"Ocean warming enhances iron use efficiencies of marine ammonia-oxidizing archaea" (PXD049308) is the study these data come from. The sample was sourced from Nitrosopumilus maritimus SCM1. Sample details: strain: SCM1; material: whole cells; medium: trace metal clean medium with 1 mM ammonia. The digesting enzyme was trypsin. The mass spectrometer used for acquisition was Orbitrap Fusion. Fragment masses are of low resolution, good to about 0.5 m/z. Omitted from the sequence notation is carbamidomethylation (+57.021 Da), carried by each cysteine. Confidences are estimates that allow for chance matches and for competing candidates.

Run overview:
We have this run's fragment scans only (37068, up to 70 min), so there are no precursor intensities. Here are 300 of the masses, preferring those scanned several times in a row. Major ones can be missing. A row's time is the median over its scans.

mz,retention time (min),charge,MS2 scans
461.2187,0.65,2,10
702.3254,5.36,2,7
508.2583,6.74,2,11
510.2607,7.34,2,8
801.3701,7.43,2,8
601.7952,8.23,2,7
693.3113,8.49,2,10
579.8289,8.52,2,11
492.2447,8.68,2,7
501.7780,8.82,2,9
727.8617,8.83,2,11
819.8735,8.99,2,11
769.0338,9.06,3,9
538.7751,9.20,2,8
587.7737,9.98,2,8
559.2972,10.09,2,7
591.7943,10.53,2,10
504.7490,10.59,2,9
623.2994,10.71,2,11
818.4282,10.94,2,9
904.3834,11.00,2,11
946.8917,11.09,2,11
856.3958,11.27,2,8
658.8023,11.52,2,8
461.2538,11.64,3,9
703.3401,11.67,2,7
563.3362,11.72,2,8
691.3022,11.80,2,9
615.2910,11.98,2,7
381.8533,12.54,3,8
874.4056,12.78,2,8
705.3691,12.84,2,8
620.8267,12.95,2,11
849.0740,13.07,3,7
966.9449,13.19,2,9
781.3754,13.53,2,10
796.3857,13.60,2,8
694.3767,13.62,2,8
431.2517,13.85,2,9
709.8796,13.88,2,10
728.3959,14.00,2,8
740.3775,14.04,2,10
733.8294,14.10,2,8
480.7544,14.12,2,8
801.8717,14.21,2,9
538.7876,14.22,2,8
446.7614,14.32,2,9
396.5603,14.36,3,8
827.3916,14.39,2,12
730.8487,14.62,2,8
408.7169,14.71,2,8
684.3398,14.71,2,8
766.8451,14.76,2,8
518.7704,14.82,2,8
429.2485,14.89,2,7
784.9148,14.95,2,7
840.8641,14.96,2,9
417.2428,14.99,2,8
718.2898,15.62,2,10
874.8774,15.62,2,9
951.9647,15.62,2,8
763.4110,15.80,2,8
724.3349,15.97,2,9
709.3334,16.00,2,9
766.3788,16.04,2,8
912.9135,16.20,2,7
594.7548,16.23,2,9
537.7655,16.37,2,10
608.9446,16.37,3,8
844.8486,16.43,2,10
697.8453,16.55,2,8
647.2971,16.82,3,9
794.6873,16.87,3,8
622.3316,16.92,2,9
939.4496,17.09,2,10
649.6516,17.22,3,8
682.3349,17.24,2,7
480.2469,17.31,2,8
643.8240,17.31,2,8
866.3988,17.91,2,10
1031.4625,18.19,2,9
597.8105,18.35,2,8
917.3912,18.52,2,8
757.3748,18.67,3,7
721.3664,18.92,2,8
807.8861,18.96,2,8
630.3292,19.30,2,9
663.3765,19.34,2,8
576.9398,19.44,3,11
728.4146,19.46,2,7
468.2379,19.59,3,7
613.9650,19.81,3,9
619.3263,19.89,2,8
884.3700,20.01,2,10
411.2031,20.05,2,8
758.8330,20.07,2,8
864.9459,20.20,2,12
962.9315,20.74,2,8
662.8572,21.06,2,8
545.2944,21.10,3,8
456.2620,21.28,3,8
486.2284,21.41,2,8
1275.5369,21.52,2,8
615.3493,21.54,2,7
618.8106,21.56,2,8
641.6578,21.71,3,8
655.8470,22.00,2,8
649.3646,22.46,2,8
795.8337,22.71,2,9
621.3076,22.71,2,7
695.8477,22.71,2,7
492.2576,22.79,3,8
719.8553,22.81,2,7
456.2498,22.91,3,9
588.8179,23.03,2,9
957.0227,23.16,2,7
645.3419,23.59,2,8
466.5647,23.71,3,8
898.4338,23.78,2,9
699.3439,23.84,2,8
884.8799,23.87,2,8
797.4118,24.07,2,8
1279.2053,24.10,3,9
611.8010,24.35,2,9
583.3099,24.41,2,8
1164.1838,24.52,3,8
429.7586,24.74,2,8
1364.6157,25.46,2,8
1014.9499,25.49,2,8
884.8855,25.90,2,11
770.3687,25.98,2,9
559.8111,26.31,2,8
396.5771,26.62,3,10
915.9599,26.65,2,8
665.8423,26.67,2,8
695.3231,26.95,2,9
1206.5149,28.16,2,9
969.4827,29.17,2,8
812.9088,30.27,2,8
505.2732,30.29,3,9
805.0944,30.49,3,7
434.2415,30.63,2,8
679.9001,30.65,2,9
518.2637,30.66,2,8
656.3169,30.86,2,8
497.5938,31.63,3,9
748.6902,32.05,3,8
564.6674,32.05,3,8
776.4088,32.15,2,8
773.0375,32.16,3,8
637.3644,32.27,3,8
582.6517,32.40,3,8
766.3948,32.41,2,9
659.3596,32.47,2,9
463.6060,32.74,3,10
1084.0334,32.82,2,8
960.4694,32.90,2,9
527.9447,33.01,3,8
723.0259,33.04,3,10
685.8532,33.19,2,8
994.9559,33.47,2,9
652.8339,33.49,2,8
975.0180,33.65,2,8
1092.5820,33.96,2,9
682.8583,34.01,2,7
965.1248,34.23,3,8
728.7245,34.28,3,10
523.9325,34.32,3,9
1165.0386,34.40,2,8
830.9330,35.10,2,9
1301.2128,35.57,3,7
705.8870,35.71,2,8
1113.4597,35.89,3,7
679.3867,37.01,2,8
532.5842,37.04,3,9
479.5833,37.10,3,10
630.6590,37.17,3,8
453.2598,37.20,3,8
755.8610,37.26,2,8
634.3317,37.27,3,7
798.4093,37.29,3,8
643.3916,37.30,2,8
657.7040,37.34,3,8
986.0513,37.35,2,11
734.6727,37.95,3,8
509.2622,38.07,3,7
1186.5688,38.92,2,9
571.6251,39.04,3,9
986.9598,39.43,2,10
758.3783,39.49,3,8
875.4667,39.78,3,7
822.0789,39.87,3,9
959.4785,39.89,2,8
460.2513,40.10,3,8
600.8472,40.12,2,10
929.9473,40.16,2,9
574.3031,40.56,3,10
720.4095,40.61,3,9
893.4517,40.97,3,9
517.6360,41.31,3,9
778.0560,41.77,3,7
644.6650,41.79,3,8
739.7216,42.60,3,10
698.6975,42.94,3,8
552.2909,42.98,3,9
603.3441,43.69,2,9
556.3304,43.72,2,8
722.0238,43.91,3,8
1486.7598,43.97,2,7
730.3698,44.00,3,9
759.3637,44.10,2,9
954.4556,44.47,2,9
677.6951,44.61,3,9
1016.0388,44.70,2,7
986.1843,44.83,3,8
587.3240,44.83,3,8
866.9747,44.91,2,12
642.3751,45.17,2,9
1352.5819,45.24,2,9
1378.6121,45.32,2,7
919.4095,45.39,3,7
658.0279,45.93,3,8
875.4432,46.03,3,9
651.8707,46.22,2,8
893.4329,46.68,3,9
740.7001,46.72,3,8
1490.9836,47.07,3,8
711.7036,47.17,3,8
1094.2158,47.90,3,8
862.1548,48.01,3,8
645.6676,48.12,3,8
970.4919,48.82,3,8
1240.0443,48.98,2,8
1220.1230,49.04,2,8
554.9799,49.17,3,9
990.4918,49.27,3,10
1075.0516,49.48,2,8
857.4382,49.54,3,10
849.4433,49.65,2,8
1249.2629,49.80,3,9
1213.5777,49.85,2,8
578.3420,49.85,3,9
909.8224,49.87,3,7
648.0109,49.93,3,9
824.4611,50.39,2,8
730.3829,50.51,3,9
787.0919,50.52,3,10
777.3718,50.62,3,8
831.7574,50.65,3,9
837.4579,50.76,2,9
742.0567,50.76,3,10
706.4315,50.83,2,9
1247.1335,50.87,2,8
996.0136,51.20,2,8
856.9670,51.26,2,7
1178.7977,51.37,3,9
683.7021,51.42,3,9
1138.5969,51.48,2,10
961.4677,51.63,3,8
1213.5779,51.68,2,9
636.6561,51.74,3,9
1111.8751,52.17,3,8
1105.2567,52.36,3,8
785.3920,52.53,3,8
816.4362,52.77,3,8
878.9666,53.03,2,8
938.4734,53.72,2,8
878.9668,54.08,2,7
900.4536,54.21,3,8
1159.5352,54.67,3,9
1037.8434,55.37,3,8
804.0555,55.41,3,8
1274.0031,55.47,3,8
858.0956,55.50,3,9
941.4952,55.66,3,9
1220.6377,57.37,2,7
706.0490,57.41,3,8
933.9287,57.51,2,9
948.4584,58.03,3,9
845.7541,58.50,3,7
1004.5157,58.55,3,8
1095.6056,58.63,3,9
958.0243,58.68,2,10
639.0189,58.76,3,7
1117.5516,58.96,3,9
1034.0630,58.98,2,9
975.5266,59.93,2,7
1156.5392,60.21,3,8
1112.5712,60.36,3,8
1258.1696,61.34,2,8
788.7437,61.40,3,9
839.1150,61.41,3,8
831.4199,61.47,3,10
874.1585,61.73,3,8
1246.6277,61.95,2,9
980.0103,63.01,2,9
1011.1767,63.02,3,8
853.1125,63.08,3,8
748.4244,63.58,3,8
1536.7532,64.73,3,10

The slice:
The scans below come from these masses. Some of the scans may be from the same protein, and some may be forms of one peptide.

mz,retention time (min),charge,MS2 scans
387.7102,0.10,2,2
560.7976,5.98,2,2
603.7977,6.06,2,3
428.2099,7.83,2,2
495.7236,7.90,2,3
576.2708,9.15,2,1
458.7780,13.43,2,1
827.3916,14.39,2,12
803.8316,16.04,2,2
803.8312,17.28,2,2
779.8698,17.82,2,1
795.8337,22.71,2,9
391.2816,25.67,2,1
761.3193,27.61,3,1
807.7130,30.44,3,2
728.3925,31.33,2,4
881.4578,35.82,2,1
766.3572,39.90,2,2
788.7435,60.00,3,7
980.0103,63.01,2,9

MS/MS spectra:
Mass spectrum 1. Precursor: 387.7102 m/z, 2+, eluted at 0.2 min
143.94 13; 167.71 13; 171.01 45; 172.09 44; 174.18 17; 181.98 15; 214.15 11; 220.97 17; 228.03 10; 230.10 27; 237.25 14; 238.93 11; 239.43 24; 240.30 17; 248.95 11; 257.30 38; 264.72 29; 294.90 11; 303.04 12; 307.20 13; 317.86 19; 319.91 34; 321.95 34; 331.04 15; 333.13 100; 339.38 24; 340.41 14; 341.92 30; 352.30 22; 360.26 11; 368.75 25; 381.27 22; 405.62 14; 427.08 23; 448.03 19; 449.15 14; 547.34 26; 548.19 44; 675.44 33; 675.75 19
Call: VQVDSAR
Match confidence: 0.98
Protein: Proteasome endopeptidase complex (Nmar_1314, A9A2H1)
Fragment ions: 333.13 is y3 | 547.34 is y5 | 675.44 is y6

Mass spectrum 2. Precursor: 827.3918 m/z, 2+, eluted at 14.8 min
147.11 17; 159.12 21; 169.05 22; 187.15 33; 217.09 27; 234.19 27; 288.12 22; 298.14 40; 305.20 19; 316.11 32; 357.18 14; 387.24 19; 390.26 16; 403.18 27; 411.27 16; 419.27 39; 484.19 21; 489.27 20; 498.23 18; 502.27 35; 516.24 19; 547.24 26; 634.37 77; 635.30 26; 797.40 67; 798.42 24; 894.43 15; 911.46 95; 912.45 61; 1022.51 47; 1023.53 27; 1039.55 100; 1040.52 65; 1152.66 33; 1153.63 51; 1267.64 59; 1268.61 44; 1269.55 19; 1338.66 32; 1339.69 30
Call: VSEADLQNYSQNASK
Match confidence: 0.99
Protein: Proteasome endopeptidase complex (Nmar_1314, A9A2H1)
Fragment ions: 147.11 is y1 | 159.12 is a2 | 169.05 is b2-H2O | 187.15 is b2 | 217.09 is y2-NH3 | 234.19 is y2 | 288.12 is a3 or y3-NH3 | 298.14 is b3-H2O | 305.20 is y3 | 316.11 is b3 | 387.24 is b4 | 390.26 is y7-H2O^2 | 419.27 is y4 | 484.19 is b5-H2O | 502.27 is b5 | 547.24 is y5 | 634.37 is y6 | 635.30 is y6 M+1 | 797.40 is y7 | 798.42 is y7 M+1 | 894.43 is y8-NH3 | 911.46 is y8 | 912.45 is y8 M+1 | 1022.51 is y9-NH3 | 1023.53 is y9-NH3 M+1 | 1039.55 is y9 | 1040.52 is y9 M+1 | 1152.66 is y10 | 1267.64 is y11 | 1268.61 is y11 M+1 | 1338.66 is y12 | 1339.69 is y12 M+1

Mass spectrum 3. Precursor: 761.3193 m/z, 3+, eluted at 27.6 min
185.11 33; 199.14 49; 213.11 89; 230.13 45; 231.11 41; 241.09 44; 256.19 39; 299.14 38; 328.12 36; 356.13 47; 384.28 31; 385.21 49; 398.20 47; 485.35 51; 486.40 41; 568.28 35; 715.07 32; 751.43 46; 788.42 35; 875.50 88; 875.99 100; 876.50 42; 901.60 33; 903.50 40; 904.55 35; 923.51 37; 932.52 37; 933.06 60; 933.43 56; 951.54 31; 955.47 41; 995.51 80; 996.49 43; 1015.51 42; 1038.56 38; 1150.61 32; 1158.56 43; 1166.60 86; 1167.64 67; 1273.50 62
Call: EEDPDFYLDYGSDTSYHTK
Match confidence: 0.60
Protein: Sulfite reductase (Ferredoxin) (Nmar_0679, A9A486), if the peptide is right
Fragment ions: 385.21 is y3 | 995.51 is y9 | 996.49 is y9 M+1 | 1158.56 is y10 | 1273.50 is y11

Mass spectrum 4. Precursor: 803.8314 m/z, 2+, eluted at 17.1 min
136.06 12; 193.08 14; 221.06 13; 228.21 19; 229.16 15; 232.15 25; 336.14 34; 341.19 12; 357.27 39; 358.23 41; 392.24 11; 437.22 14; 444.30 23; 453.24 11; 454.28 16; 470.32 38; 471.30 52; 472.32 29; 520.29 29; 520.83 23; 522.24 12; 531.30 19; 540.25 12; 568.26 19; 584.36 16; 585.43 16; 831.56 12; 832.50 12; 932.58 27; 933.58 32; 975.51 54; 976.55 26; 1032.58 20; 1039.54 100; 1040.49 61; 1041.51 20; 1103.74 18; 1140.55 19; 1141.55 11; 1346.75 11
Call: GYDMTPTM(ox)YSPDGR
Match confidence: 0.99
Protein: Proteasome endopeptidase complex (Nmar_1314, A9A2H1)
Fragment ions: 136.06 is Y immonium | 193.08 is a2 | 221.06 is b2 | 232.15 is y2 | 336.14 is b3 | 444.30 is y4 | 520.29 is y9^2 | 531.30 is y5 | 540.25 is a5 | 568.26 is b5 | 1039.54 is y9 | 1040.49 is y9 M+1 | 1140.55 is y10 | 1141.55 is y10 M+1

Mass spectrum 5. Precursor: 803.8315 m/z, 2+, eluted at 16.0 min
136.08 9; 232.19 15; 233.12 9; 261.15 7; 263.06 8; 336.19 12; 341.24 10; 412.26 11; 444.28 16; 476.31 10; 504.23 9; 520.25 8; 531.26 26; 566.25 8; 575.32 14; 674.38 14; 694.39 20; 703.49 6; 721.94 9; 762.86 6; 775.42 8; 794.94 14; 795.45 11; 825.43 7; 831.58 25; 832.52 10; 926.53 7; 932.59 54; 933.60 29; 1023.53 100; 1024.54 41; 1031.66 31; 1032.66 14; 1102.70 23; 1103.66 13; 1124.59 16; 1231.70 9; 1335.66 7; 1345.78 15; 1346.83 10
Same precursor as scan 4. A modification may sit on another residue here, which would move the fragments between the two sites. Recurring here: that scan's b3, y2, y4 and y5.
Call: GYDM(ox)TPTMYSPDGR
Match confidence: 0.99
Protein: Proteasome endopeptidase complex (Nmar_1314, A9A2H1)
Fragment ions: 136.08 is Y immonium | 232.19 is y2 | 336.19 is b3 | 444.28 is y4 | 531.26 is y5 | 566.25 is b5-H2O | 694.39 is y6 | 775.42 is y13^2 | 794.94 is precursor-H2O^2 | 825.43 is y7 | 926.53 is y8 | 1023.53 is y9 | 1024.54 is y9 M+1 | 1124.59 is y10

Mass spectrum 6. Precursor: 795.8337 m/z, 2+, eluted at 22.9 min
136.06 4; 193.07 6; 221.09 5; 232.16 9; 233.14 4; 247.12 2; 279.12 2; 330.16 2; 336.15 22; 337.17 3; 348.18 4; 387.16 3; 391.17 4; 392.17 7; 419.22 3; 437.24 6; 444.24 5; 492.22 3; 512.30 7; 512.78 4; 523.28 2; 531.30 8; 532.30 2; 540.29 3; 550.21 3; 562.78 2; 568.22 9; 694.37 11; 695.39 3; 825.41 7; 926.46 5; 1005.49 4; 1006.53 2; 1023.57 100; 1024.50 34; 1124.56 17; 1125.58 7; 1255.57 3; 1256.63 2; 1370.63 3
Compared with scan 4, the neutral mass is about 16.00 Da lighter. Recurring here: scan 4's b2, b3, b5, y2, y4 and y5. Shifted by that mass, divided by the ion's charge: scan 4's y9 to 1023.57, y9^2 to 512.30, y10 to 1124.56.
Call: GYDMTPTMYSPDGR
Match confidence: 0.99
Protein: Proteasome endopeptidase complex (Nmar_1314, A9A2H1)
Fragment ions: 136.06 is Y immonium | 193.07 is a2 | 221.09 is b2 | 232.16 is y2 | 330.16 is y3-NH3 | 336.15 is b3 | 444.24 is y4 | 512.30 is y9^2 | 531.30 is y5 | 532.30 is y5 M+1 | 540.29 is a5 | 550.21 is b5-H2O | 568.22 is b5 | 694.37 is y6 | 695.39 is y6 M+1 | 825.41 is y7 | 926.46 is y8 | 1005.49 is y9-H2O | 1023.57 is y9 | 1024.50 is y9 M+1 | 1124.56 is y10 | 1125.58 is y10 M+1 | 1255.57 is y11 | 1256.63 is y11 M+1 | 1370.63 is y12

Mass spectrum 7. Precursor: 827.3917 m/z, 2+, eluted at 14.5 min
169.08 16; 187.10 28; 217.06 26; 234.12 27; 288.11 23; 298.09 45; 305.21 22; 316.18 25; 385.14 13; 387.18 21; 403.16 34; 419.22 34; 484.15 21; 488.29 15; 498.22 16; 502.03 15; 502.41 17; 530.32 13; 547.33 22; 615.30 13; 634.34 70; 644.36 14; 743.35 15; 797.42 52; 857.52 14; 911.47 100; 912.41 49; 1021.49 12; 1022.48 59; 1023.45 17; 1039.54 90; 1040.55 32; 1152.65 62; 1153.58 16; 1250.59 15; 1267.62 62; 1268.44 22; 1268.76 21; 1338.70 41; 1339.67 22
The same precursor as scan 2 and at about the same time. Recurring here: scan 2's y5, y6, y7, y8, y9, y10, y11 and y12.
Call: VSEADLQNYSQNASK
Match confidence: 0.99
Protein: Proteasome endopeptidase complex (Nmar_1314, A9A2H1)
Fragment ions: 169.08 is b2-H2O | 187.10 is b2 | 217.06 is y2-NH3 | 234.12 is y2 | 288.11 is a3 or y3-NH3 | 298.09 is b3-H2O | 305.21 is y3 | 316.18 is b3 | 387.18 is b4 | 419.22 is y4 | 484.15 is b5-H2O | 502.41 is b5 | 530.32 is y5-NH3 | 547.33 is y5 | 615.30 is b6 | 634.34 is y6 | 743.35 is b7 | 797.42 is y7 | 857.52 is b8 | 911.47 is y8 | 912.41 is y8 M+1 | 1021.49 is y9-H2O | 1022.48 is y9-NH3 | 1023.45 is y9-NH3 M+1 | 1039.54 is y9 | 1040.55 is y9 M+1 | 1152.65 is y10 | 1153.58 is y10 M+1 | 1250.59 is y11-NH3 | 1267.62 is y11 | 1268.44 is y11 M+1 | 1338.70 is y12 | 1339.67 is y12 M+1

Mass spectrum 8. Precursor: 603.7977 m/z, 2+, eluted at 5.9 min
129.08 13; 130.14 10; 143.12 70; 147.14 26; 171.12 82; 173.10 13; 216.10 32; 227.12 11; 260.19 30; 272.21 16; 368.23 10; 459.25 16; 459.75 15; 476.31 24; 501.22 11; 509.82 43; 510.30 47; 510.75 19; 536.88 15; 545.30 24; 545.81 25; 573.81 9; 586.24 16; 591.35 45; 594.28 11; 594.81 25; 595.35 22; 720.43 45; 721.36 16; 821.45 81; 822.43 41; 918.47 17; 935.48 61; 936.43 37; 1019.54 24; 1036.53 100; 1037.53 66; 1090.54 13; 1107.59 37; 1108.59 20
Call: VATNTEDSEIK
Match confidence: 0.99
Protein: Sulfite reductase (Ferredoxin) (Nmar_0679, A9A486)
Fragment ions: 129.08 is y1-H2O | 143.12 is a2 | 147.14 is y1 | 171.12 is b2 | 260.19 is y2 | 272.21 is b3 | 368.23 is b4-H2O | 459.25 is y4-NH3 or y8-H2O^2 | 476.31 is y4 | 545.30 is y10-H2O^2 | 591.35 is y5 | 594.81 is precursor-H2O^2 | 720.43 is y6 | 721.36 is y6 M+1 | 821.45 is y7 | 822.43 is y7 M+1 | 918.47 is y8-NH3 | 935.48 is y8 | 936.43 is y8 M+1 | 1019.54 is y9-NH3 | 1036.53 is y9 | 1037.53 is y9 M+1 | 1090.54 is y10-NH3 | 1107.59 is y10 | 1108.59 is y10 M+1

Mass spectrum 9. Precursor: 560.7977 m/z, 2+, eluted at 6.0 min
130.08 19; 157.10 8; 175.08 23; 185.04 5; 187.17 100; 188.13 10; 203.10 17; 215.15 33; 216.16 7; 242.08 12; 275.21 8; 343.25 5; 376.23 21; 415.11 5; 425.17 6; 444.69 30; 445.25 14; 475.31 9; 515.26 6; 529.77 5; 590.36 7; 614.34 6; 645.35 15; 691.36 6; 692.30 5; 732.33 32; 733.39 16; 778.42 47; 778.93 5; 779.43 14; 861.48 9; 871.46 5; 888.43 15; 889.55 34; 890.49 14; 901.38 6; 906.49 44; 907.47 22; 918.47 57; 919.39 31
Call: TLQSTDVTQK
Match confidence: 0.99
Protein: Proteasome endopeptidase complex (Nmar_1314, A9A2H1)
Fragment ions: 130.08 is y1-NH3 | 187.17 is a2 | 215.15 is b2 | 275.21 is y2 | 343.25 is b3 | 376.23 is y3 | 475.31 is y4 | 590.36 is y5 | 691.36 is y6 | 778.42 is y7 | 888.43 is y8-H2O | 906.49 is y8 | 907.47 is y8 M+1

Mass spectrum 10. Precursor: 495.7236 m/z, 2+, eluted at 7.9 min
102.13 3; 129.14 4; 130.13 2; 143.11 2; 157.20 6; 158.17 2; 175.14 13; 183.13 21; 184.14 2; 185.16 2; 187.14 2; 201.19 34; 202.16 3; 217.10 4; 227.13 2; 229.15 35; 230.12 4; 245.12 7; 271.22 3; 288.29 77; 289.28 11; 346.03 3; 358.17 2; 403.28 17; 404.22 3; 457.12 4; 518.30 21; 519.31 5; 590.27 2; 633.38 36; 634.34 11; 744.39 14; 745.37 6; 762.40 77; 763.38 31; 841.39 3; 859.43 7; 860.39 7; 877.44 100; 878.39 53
Call: LDEDDDLR
Match confidence: 0.99
Protein: Sulfite reductase (Ferredoxin) (Nmar_0679, A9A486)
Fragment ions: 157.20 is y1-H2O | 175.14 is y1 | 201.19 is a2 | 229.15 is b2 | 271.22 is y2-NH3 | 288.29 is y2 | 358.17 is b3 | 403.28 is y3 | 404.22 is y3 M+1 | 518.30 is y4 | 519.31 is y4 M+1 | 633.38 is y5 | 634.34 is y5 M+1 | 744.39 is y6-H2O | 762.40 is y6 | 763.38 is y6 M+1 | 859.43 is y7-H2O | 860.39 is y7-NH3 | 877.44 is y7 | 878.39 is y7 M+1

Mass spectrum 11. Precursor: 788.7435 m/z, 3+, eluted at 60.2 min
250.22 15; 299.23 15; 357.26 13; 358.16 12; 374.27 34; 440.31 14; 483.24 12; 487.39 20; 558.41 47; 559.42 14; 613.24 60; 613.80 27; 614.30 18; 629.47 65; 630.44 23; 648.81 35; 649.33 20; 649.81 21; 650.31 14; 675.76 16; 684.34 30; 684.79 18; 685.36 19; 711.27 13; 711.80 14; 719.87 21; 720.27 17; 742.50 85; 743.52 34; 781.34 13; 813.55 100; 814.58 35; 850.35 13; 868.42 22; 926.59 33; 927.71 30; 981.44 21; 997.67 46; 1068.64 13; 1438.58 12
Call: NYKEDMSLEDAAALAIAAINLK
Match confidence: 0.99
Protein: Proteasome endopeptidase complex (Nmar_1314, A9A2H1)
Fragment ions: 250.22 is a2 | 357.26 is y3-NH3 | 374.27 is y3 | 487.39 is y4 | 558.41 is y5 | 559.42 is y5 M+1 | 613.24 is b10^2 | 629.47 is y6 | 630.44 is y6 M+1 | 648.81 is b11^2 | 675.76 is b12-NH3^2 or b12-H2O^2 | 684.34 is b12^2 | 719.87 is b13^2 | 742.50 is y7 | 743.52 is y7 M+1 | 781.34 is b6 | 813.55 is y8 | 814.58 is y8 M+1 | 850.35 is b7-H2O | 868.42 is b7 | 926.59 is y9 | 981.44 is b8 | 997.67 is y10 | 1068.64 is y11 | 1438.58 is b13

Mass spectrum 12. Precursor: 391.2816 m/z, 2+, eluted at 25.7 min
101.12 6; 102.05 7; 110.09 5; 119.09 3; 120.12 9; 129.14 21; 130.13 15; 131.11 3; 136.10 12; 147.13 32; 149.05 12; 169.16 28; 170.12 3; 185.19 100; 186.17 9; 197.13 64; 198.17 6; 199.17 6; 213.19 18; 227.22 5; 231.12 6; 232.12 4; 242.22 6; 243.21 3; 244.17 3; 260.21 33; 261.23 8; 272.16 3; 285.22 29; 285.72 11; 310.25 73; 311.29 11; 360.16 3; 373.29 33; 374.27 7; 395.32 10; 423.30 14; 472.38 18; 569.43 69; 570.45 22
Call: VLPVILK
Match confidence: 0.99
Protein: Sulfite reductase (Ferredoxin) (Nmar_0679, A9A486)
Fragment ions: 129.14 is y1-H2O | 147.13 is y1 | 185.19 is a2 | 213.19 is b2 | 242.22 is y2-H2O | 260.21 is y2 | 285.22 is y5^2 | 310.25 is b3 | 373.29 is y3 | 374.27 is y3 M+1 | 472.38 is y4 | 569.43 is y5 | 570.45 is y5 M+1

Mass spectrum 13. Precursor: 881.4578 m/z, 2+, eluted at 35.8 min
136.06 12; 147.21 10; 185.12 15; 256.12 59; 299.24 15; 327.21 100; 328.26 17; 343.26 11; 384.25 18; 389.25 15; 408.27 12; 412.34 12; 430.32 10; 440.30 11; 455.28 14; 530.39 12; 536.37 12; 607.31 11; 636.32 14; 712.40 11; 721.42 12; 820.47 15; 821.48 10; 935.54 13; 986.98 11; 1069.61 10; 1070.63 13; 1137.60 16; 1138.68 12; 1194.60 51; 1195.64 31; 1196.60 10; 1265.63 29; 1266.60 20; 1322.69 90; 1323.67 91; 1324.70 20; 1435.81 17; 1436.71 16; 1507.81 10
Call: AAIAIGAGSDDVNAFLEK
Match confidence: 0.99
Protein: Proteasome endopeptidase complex (Nmar_1314, A9A2H1)
Fragment ions: 147.21 is y1 | 256.12 is b3 | 299.24 is a4 | 327.21 is b4 | 389.25 is y3 | 412.34 is a5 | 440.30 is b5 | 536.37 is y4 | 607.31 is y5 or b8-H2O | 712.40 is b9 | 721.42 is y6 | 820.47 is y7 | 821.48 is y7 M+1 | 935.54 is y8 | 1137.60 is y10 | 1138.68 is y10 M+1 | 1194.60 is y11 | 1195.64 is y11 M+1 | 1265.63 is y12 | 1266.60 is y12 M+1 | 1322.69 is y13 | 1323.67 is y13 M+1 | 1435.81 is y14 | 1436.71 is y14 M+1

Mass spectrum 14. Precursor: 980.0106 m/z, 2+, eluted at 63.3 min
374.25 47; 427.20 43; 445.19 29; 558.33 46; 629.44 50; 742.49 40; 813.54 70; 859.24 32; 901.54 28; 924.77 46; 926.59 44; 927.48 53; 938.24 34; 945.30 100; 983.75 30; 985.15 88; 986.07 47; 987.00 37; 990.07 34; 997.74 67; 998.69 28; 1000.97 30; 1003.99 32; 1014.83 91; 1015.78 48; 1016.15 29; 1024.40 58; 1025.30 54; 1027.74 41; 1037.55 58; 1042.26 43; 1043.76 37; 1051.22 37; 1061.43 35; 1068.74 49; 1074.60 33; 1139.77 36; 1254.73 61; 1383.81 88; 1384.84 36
Compared with scan 11, this peptide measures about 405.20 Da lighter. Shared peaks include scan 11's y3, y5, y6, y7, y8, y9, y10 and y11.
Call: EDMSLEDAAALAIAAINLK
Match confidence: 0.99
Protein: Proteasome endopeptidase complex (Nmar_1314, A9A2H1)
Fragment ions: 374.25 is y3 | 445.19 is b4-H2O | 558.33 is y5 | 629.44 is y6 | 742.49 is y7 | 813.54 is y8 | 926.59 is y9 | 997.74 is y10 | 998.69 is y10 M+1 | 1068.74 is y11 | 1139.77 is y12 | 1254.73 is y13 | 1383.81 is y14 | 1384.84 is y14 M+1

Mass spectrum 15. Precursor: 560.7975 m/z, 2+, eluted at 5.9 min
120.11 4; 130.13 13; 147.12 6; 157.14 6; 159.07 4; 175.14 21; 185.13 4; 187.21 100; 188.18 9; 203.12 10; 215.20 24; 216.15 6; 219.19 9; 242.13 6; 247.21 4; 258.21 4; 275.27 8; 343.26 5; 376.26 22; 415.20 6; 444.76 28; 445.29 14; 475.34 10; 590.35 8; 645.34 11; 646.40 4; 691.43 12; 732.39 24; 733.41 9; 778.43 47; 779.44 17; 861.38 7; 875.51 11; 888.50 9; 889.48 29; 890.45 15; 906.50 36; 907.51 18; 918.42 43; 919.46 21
Same precursor as scan 9 and at about the same time. Shared peaks include scan 9's b3, y2, y3, y4, y5, y6, y7 and y8.
Call: TLQSTDVTQK
Match confidence: 0.99
Protein: Proteasome endopeptidase complex (Nmar_1314, A9A2H1)
Fragment ions: 130.13 is y1-NH3 | 147.12 is y1 | 187.21 is a2 | 215.20 is b2 | 258.21 is y2-NH3 | 275.27 is y2 | 343.26 is b3 | 376.26 is y3 | 444.76 is y8-H2O^2 | 475.34 is y4 | 590.35 is y5 | 691.43 is y6 | 778.43 is y7 | 779.44 is y7 M+1 | 888.50 is y8-H2O | 889.48 is y8-NH3 | 890.45 is y8-NH3 M+1 | 906.50 is y8 | 907.51 is y8 M+1

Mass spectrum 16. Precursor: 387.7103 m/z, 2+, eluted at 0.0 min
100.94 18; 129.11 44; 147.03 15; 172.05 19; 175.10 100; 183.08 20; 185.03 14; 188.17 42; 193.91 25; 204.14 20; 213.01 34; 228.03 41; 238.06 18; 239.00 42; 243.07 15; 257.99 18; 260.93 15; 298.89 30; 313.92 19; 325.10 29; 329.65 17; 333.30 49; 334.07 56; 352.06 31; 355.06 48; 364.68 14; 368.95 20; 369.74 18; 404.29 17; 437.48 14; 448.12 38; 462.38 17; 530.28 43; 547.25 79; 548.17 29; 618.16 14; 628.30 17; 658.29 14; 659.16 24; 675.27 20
Same precursor as scan 1 and at about the same time. Shared peaks include scan 1's y3, y5 and y6.
Call: VQVDSAR
Match confidence: 0.99
Protein: Proteasome endopeptidase complex (Nmar_1314, A9A2H1)
Fragment ions: 175.10 is y1 | 228.03 is b2 | 333.30 is y3 | 448.12 is y4 | 547.25 is y5 | 548.17 is y5 M+1 | 658.29 is y6-NH3 | 675.27 is y6

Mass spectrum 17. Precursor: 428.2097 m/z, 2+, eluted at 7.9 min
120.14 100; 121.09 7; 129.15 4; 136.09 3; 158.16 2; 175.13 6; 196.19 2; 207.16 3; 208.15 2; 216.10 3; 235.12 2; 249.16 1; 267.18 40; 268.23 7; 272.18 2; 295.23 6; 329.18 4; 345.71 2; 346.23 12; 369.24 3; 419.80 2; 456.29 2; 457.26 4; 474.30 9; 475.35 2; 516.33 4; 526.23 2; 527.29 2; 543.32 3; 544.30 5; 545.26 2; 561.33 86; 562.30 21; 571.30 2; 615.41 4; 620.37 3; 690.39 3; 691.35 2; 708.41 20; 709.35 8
Call: FFSQGNR
Match confidence: 0.99
Protein: Proteasome endopeptidase complex (Nmar_1314, A9A2H1)
Fragment ions: 175.13 is y1 | 267.18 is a2 | 295.23 is b2 | 329.18 is y3-NH3 | 346.23 is y3 | 457.26 is y4-NH3 | 474.30 is y4 | 475.35 is y4 M+1 | 543.32 is y5-H2O | 544.30 is y5-NH3 | 545.26 is y5-NH3 M+1 | 561.33 is y5 | 562.30 is y5 M+1 | 690.39 is y6-H2O | 708.41 is y6 | 709.35 is y6 M+1

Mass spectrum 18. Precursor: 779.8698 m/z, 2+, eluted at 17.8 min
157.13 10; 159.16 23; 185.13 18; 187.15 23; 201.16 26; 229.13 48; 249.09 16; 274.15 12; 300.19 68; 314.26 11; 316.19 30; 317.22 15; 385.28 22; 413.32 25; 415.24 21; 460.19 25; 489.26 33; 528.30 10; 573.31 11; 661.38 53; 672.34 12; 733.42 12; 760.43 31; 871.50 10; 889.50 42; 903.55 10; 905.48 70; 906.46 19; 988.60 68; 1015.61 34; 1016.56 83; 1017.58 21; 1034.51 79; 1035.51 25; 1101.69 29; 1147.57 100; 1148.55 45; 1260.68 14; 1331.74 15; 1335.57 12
Call: M(ox)TYDESVEVATVAK
Match confidence: 0.90
Protein: Proteasome endopeptidase complex (Nmar_1314, A9A2H1)
Fragment ions: 201.16 is y2-NH3 | 249.09 is b2 | 300.19 is y3-NH3 | 489.26 is y5 | 903.55 is y9 | 1147.57 is y11 | 1148.55 is y11 M+1

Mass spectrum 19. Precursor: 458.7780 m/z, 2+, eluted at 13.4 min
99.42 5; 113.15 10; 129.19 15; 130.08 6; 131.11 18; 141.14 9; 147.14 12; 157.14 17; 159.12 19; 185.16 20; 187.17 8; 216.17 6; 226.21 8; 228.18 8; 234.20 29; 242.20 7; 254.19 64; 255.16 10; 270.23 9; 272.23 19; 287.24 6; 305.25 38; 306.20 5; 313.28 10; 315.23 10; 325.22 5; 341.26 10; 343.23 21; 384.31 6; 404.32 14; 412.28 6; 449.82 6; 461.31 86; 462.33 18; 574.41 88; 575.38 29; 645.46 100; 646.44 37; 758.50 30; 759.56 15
Call: GTLAIGVASK
Match confidence: 0.99
Protein: Proteasome endopeptidase complex (Nmar_1314, A9A2H1)
Fragment ions: 129.19 is y1-H2O | 131.11 is a2 | 141.14 is b2-H2O | 147.14 is y1 | 159.12 is b2 | 216.17 is y2-H2O | 234.20 is y2 | 254.19 is b3-H2O | 272.23 is b3 | 287.24 is y3-H2O | 305.25 is y3 | 315.23 is a4 | 325.22 is b4-H2O | 343.23 is b4 | 404.32 is y4 | 449.82 is precursor-H2O^2 | 461.31 is y5 | 462.33 is y5 M+1 | 574.41 is y6 | 575.38 is y6 M+1 | 645.46 is y7 | 646.44 is y7 M+1 | 758.50 is y8 | 759.56 is y8 M+1

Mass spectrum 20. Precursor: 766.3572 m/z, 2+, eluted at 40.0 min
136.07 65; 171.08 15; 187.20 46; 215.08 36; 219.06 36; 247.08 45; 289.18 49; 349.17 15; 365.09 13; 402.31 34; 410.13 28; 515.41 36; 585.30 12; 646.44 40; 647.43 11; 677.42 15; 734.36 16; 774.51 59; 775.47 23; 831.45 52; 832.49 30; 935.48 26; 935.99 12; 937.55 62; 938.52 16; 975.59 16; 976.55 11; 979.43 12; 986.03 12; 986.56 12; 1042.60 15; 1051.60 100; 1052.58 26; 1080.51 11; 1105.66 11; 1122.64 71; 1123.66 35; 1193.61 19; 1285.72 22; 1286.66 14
Call: DMYANYQMLLGGR
Match confidence: 0.99
Protein: Sulfite reductase (Ferredoxin) (Nmar_0679, A9A486)
Fragment ions: 136.07 is Y immonium | 219.06 is a2 | 247.08 is b2 | 289.18 is y3 | 402.31 is y4 | 410.13 is b3 | 515.41 is y5 | 646.44 is y6 | 647.43 is y6 M+1 | 774.51 is y7 | 775.47 is y7 M+1 | 937.55 is y8 | 938.52 is y8 M+1 | 1051.60 is y9 | 1052.58 is y9 M+1 | 1105.66 is y10-NH3 | 1122.64 is y10 | 1123.66 is y10 M+1 | 1285.72 is y11 | 1286.66 is y11 M+1

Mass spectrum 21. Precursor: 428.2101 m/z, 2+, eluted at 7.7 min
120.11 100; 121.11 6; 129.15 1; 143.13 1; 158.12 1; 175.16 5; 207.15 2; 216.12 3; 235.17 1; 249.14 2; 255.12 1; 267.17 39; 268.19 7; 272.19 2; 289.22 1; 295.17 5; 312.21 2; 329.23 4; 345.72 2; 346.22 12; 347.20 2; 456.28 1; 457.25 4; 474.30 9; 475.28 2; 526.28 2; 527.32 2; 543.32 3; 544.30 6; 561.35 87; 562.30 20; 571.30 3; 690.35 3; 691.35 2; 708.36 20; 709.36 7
The same precursor as scan 17 and at about the same time. The peaks in common include that scan's b2, y1, y3, y4, y5 and y6.
Call: FFSQGNR
Match confidence: 0.99
Protein: Proteasome endopeptidase complex (Nmar_1314, A9A2H1)
Fragment ions: 175.16 is y1 | 267.17 is a2 | 289.22 is y2 | 295.17 is b2 | 329.23 is y3-NH3 | 346.22 is y3 | 457.25 is y4-NH3 | 474.30 is y4 | 475.28 is y4 M+1 | 543.32 is y5-H2O | 544.30 is y5-NH3 | 561.35 is y5 | 562.30 is y5 M+1 | 690.35 is y6-H2O | 708.36 is y6 | 709.36 is y6 M+1

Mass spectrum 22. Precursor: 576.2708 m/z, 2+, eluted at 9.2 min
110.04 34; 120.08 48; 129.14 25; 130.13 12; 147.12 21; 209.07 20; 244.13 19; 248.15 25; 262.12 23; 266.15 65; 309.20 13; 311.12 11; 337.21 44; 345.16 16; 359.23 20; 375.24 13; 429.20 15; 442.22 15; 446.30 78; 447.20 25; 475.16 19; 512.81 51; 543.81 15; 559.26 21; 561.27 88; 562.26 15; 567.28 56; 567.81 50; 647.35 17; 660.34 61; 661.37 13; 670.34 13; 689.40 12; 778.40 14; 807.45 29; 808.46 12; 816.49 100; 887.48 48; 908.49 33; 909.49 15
Call: QDTFVDSPSR
Match confidence: 0.99
Protein: Pyrimidine dimer DNA glycosylase (Nmar_0969, A9A2F4)
Fragment ions: 120.08 is F immonium | 244.13 is b2 | 262.12 is y2 | 345.16 is b3 | 359.23 is y3 | 429.20 is y4-NH3 | 446.30 is y4 | 447.20 is y4 M+1 | 475.16 is b4-NH3 | 561.27 is y5 | 562.26 is y5 M+1 | 567.28 is precursor-H2O^2 | 660.34 is y6 | 661.37 is y6 M+1 | 689.40 is b6-NH3 | 807.45 is y7 | 808.46 is y7 M+1 | 908.49 is y8 | 909.49 is y8 M+1

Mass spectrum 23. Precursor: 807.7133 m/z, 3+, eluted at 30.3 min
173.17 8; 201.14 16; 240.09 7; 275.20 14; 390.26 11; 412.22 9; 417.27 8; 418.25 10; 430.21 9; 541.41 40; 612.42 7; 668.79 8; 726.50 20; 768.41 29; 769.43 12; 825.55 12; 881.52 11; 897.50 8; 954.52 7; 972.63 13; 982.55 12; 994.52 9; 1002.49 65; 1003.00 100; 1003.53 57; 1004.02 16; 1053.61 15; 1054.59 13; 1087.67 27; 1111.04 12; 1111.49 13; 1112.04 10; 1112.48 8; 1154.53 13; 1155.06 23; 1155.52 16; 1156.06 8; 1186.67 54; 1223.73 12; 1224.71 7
Call: ISGCPNSCGQHGIATIGFFGGGAR
Match confidence: 0.90
Protein: Sulfite reductase (Ferredoxin) (Nmar_0679, A9A486)
Fragment ions: 173.17 is a2 | 201.14 is b2 | 240.09 is b3-H2O | 390.26 is a4 | 417.27 is y5 | 418.25 is b4 | 612.42 is y13^2 | 668.79 is y20^3 | 768.41 is y8 | 769.43 is y8 M+1 | 881.52 is y9 | 982.55 is y10 | 1002.49 is y20^2 | 1053.61 is y11 | 1054.59 is y11 M+1 | 1111.49 is y22^2 | 1154.53 is y23^2 | 1223.73 is y13 | 1224.71 is y13 M+1

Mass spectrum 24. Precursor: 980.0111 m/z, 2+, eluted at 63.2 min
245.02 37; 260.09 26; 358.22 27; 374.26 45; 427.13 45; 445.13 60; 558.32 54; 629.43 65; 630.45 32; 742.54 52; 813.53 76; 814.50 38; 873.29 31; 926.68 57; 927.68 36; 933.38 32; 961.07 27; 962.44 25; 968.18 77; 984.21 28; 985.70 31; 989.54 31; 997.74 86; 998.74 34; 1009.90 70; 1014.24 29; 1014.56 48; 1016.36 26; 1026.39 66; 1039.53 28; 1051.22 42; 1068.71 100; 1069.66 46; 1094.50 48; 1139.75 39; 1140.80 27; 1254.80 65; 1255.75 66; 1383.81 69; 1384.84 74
Same precursor as scan 14 and at about the same time. Recurring here: scan 14's y7, y8, y9, y10, y11, y12, y13 and y14.
Call: EDMSLEDAAALAIAAINLK
Match confidence: 0.99
Protein: Proteasome endopeptidase complex (Nmar_1314, A9A2H1)
Fragment ions: 245.02 is b2 | 260.09 is y2 | 358.22 is b3-H2O | 374.26 is y3 | 445.13 is b4-H2O | 558.32 is y5 | 629.43 is y6 | 630.45 is y6 M+1 | 742.54 is y7 | 813.53 is y8 | 814.50 is y8 M+1 | 873.29 is b8-H2O | 926.68 is y9 | 927.68 is y9 M+1 | 962.44 is b9 | 997.74 is y10 | 998.74 is y10 M+1 | 1068.71 is y11 | 1069.66 is y11 M+1 | 1139.75 is y12 | 1140.80 is y12 M+1 | 1254.80 is y13 | 1383.81 is y14 | 1384.84 is y14 M+1

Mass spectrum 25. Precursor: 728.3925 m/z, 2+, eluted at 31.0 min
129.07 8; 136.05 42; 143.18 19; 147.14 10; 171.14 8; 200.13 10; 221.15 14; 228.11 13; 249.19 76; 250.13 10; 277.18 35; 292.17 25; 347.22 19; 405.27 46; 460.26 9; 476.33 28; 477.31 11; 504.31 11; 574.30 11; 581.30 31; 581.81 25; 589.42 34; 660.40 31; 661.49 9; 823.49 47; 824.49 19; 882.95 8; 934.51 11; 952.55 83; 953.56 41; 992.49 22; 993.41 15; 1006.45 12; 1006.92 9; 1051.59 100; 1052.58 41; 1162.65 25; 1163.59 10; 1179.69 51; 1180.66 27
Call: IYQVEYAIETVK
Match confidence: 0.99
Protein: Proteasome endopeptidase complex (Nmar_1314, A9A2H1)
Fragment ions: 129.07 is y1-H2O | 136.05 is Y immonium | 147.14 is y1 | 228.11 is y2-H2O | 249.19 is a2 | 277.18 is b2 | 347.22 is y3 | 405.27 is b3 | 476.33 is y4 | 477.31 is y4 M+1 | 504.31 is b4 | 589.42 is y5 | 660.40 is y6 | 661.49 is y6 M+1 | 823.49 is y7 | 824.49 is y7 M+1 | 934.51 is y8-H2O | 952.55 is y8 | 953.56 is y8 M+1 | 1051.59 is y9 | 1052.58 is y9 M+1 | 1162.65 is y10-NH3 | 1163.59 is y10-NH3 M+1 | 1179.69 is y10 | 1180.66 is y10 M+1

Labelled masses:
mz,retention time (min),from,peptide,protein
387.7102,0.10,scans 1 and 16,VQVDSAR,Proteasome endopeptidase complex (A9A2H1)
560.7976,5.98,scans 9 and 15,TLQSTDVTQK,Proteasome endopeptidase complex (A9A2H1)
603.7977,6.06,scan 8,VATNTEDSEIK,Sulfite reductase (Ferredoxin) (A9A486)
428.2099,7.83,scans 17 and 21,FFSQGNR,Proteasome endopeptidase complex (A9A2H1)
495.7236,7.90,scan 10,LDEDDDLR,Sulfite reductase (Ferredoxin) (A9A486)
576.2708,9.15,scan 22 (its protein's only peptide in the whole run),QDTFVDSPSR,Pyrimidine dimer DNA glycosylase (A9A2F4) (rests on one peptide)
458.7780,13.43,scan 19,GTLAIGVASK,Proteasome endopeptidase complex (A9A2H1)
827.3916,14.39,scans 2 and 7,VSEADLQNYSQNASK,Proteasome endopeptidase complex (A9A2H1)
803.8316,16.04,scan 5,GYDM(ox)TPTMYSPDGR,Proteasome endopeptidase complex (A9A2H1)
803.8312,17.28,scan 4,GYDMTPTM(ox)YSPDGR,Proteasome endopeptidase complex (A9A2H1)
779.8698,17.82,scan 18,M(ox)TYDESVEVATVAK,Proteasome endopeptidase complex (A9A2H1)
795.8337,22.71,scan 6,GYDMTPTMYSPDGR,Proteasome endopeptidase complex (A9A2H1)
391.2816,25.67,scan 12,VLPVILK,Sulfite reductase (Ferredoxin) (A9A486)
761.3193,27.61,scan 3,EEDPDFYLDYGSDTSYHTK (uncertain),"Sulfite reductase (Ferredoxin) (A9A486), if the peptide is right"
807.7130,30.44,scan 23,ISGCPNSCGQHGIATIGFFGGGAR,Sulfite reductase (Ferredoxin) (A9A486)
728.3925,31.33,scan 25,IYQVEYAIETVK,Proteasome endopeptidase complex (A9A2H1)
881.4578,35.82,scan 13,AAIAIGAGSDDVNAFLEK,Proteasome endopeptidase complex (A9A2H1)
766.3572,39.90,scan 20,DMYANYQMLLGGR,Sulfite reductase (Ferredoxin) (A9A486)
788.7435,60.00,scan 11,NYKEDMSLEDAAALAIAAINLK,Proteasome endopeptidase complex (A9A2H1)
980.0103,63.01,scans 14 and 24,EDMSLEDAAALAIAAINLK,Proteasome endopeptidase complex (A9A2H1)

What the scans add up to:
- Scans 1, 2, 4, 5, 6, 7, 9, 11, 13, 14, 15, 16, 17, 18, 19, 21, 24 and 25: 11 peptides of Proteasome endopeptidase complex (Nmar_1314, A9A2H1). These scans cover residues 6-31, 33-42, 55-64, 85-112, 159-198 and 223-237 of its 240 residues.
- Scans 8, 10, 12, 20 and 23: 5 peptides of Sulfite reductase (Ferredoxin) (Nmar_0679, A9A486). These scans cover residues 448-455, 461-484, 488-500, 519-525 and 547-557 of its 602 residues. Scan 3 may belong here too.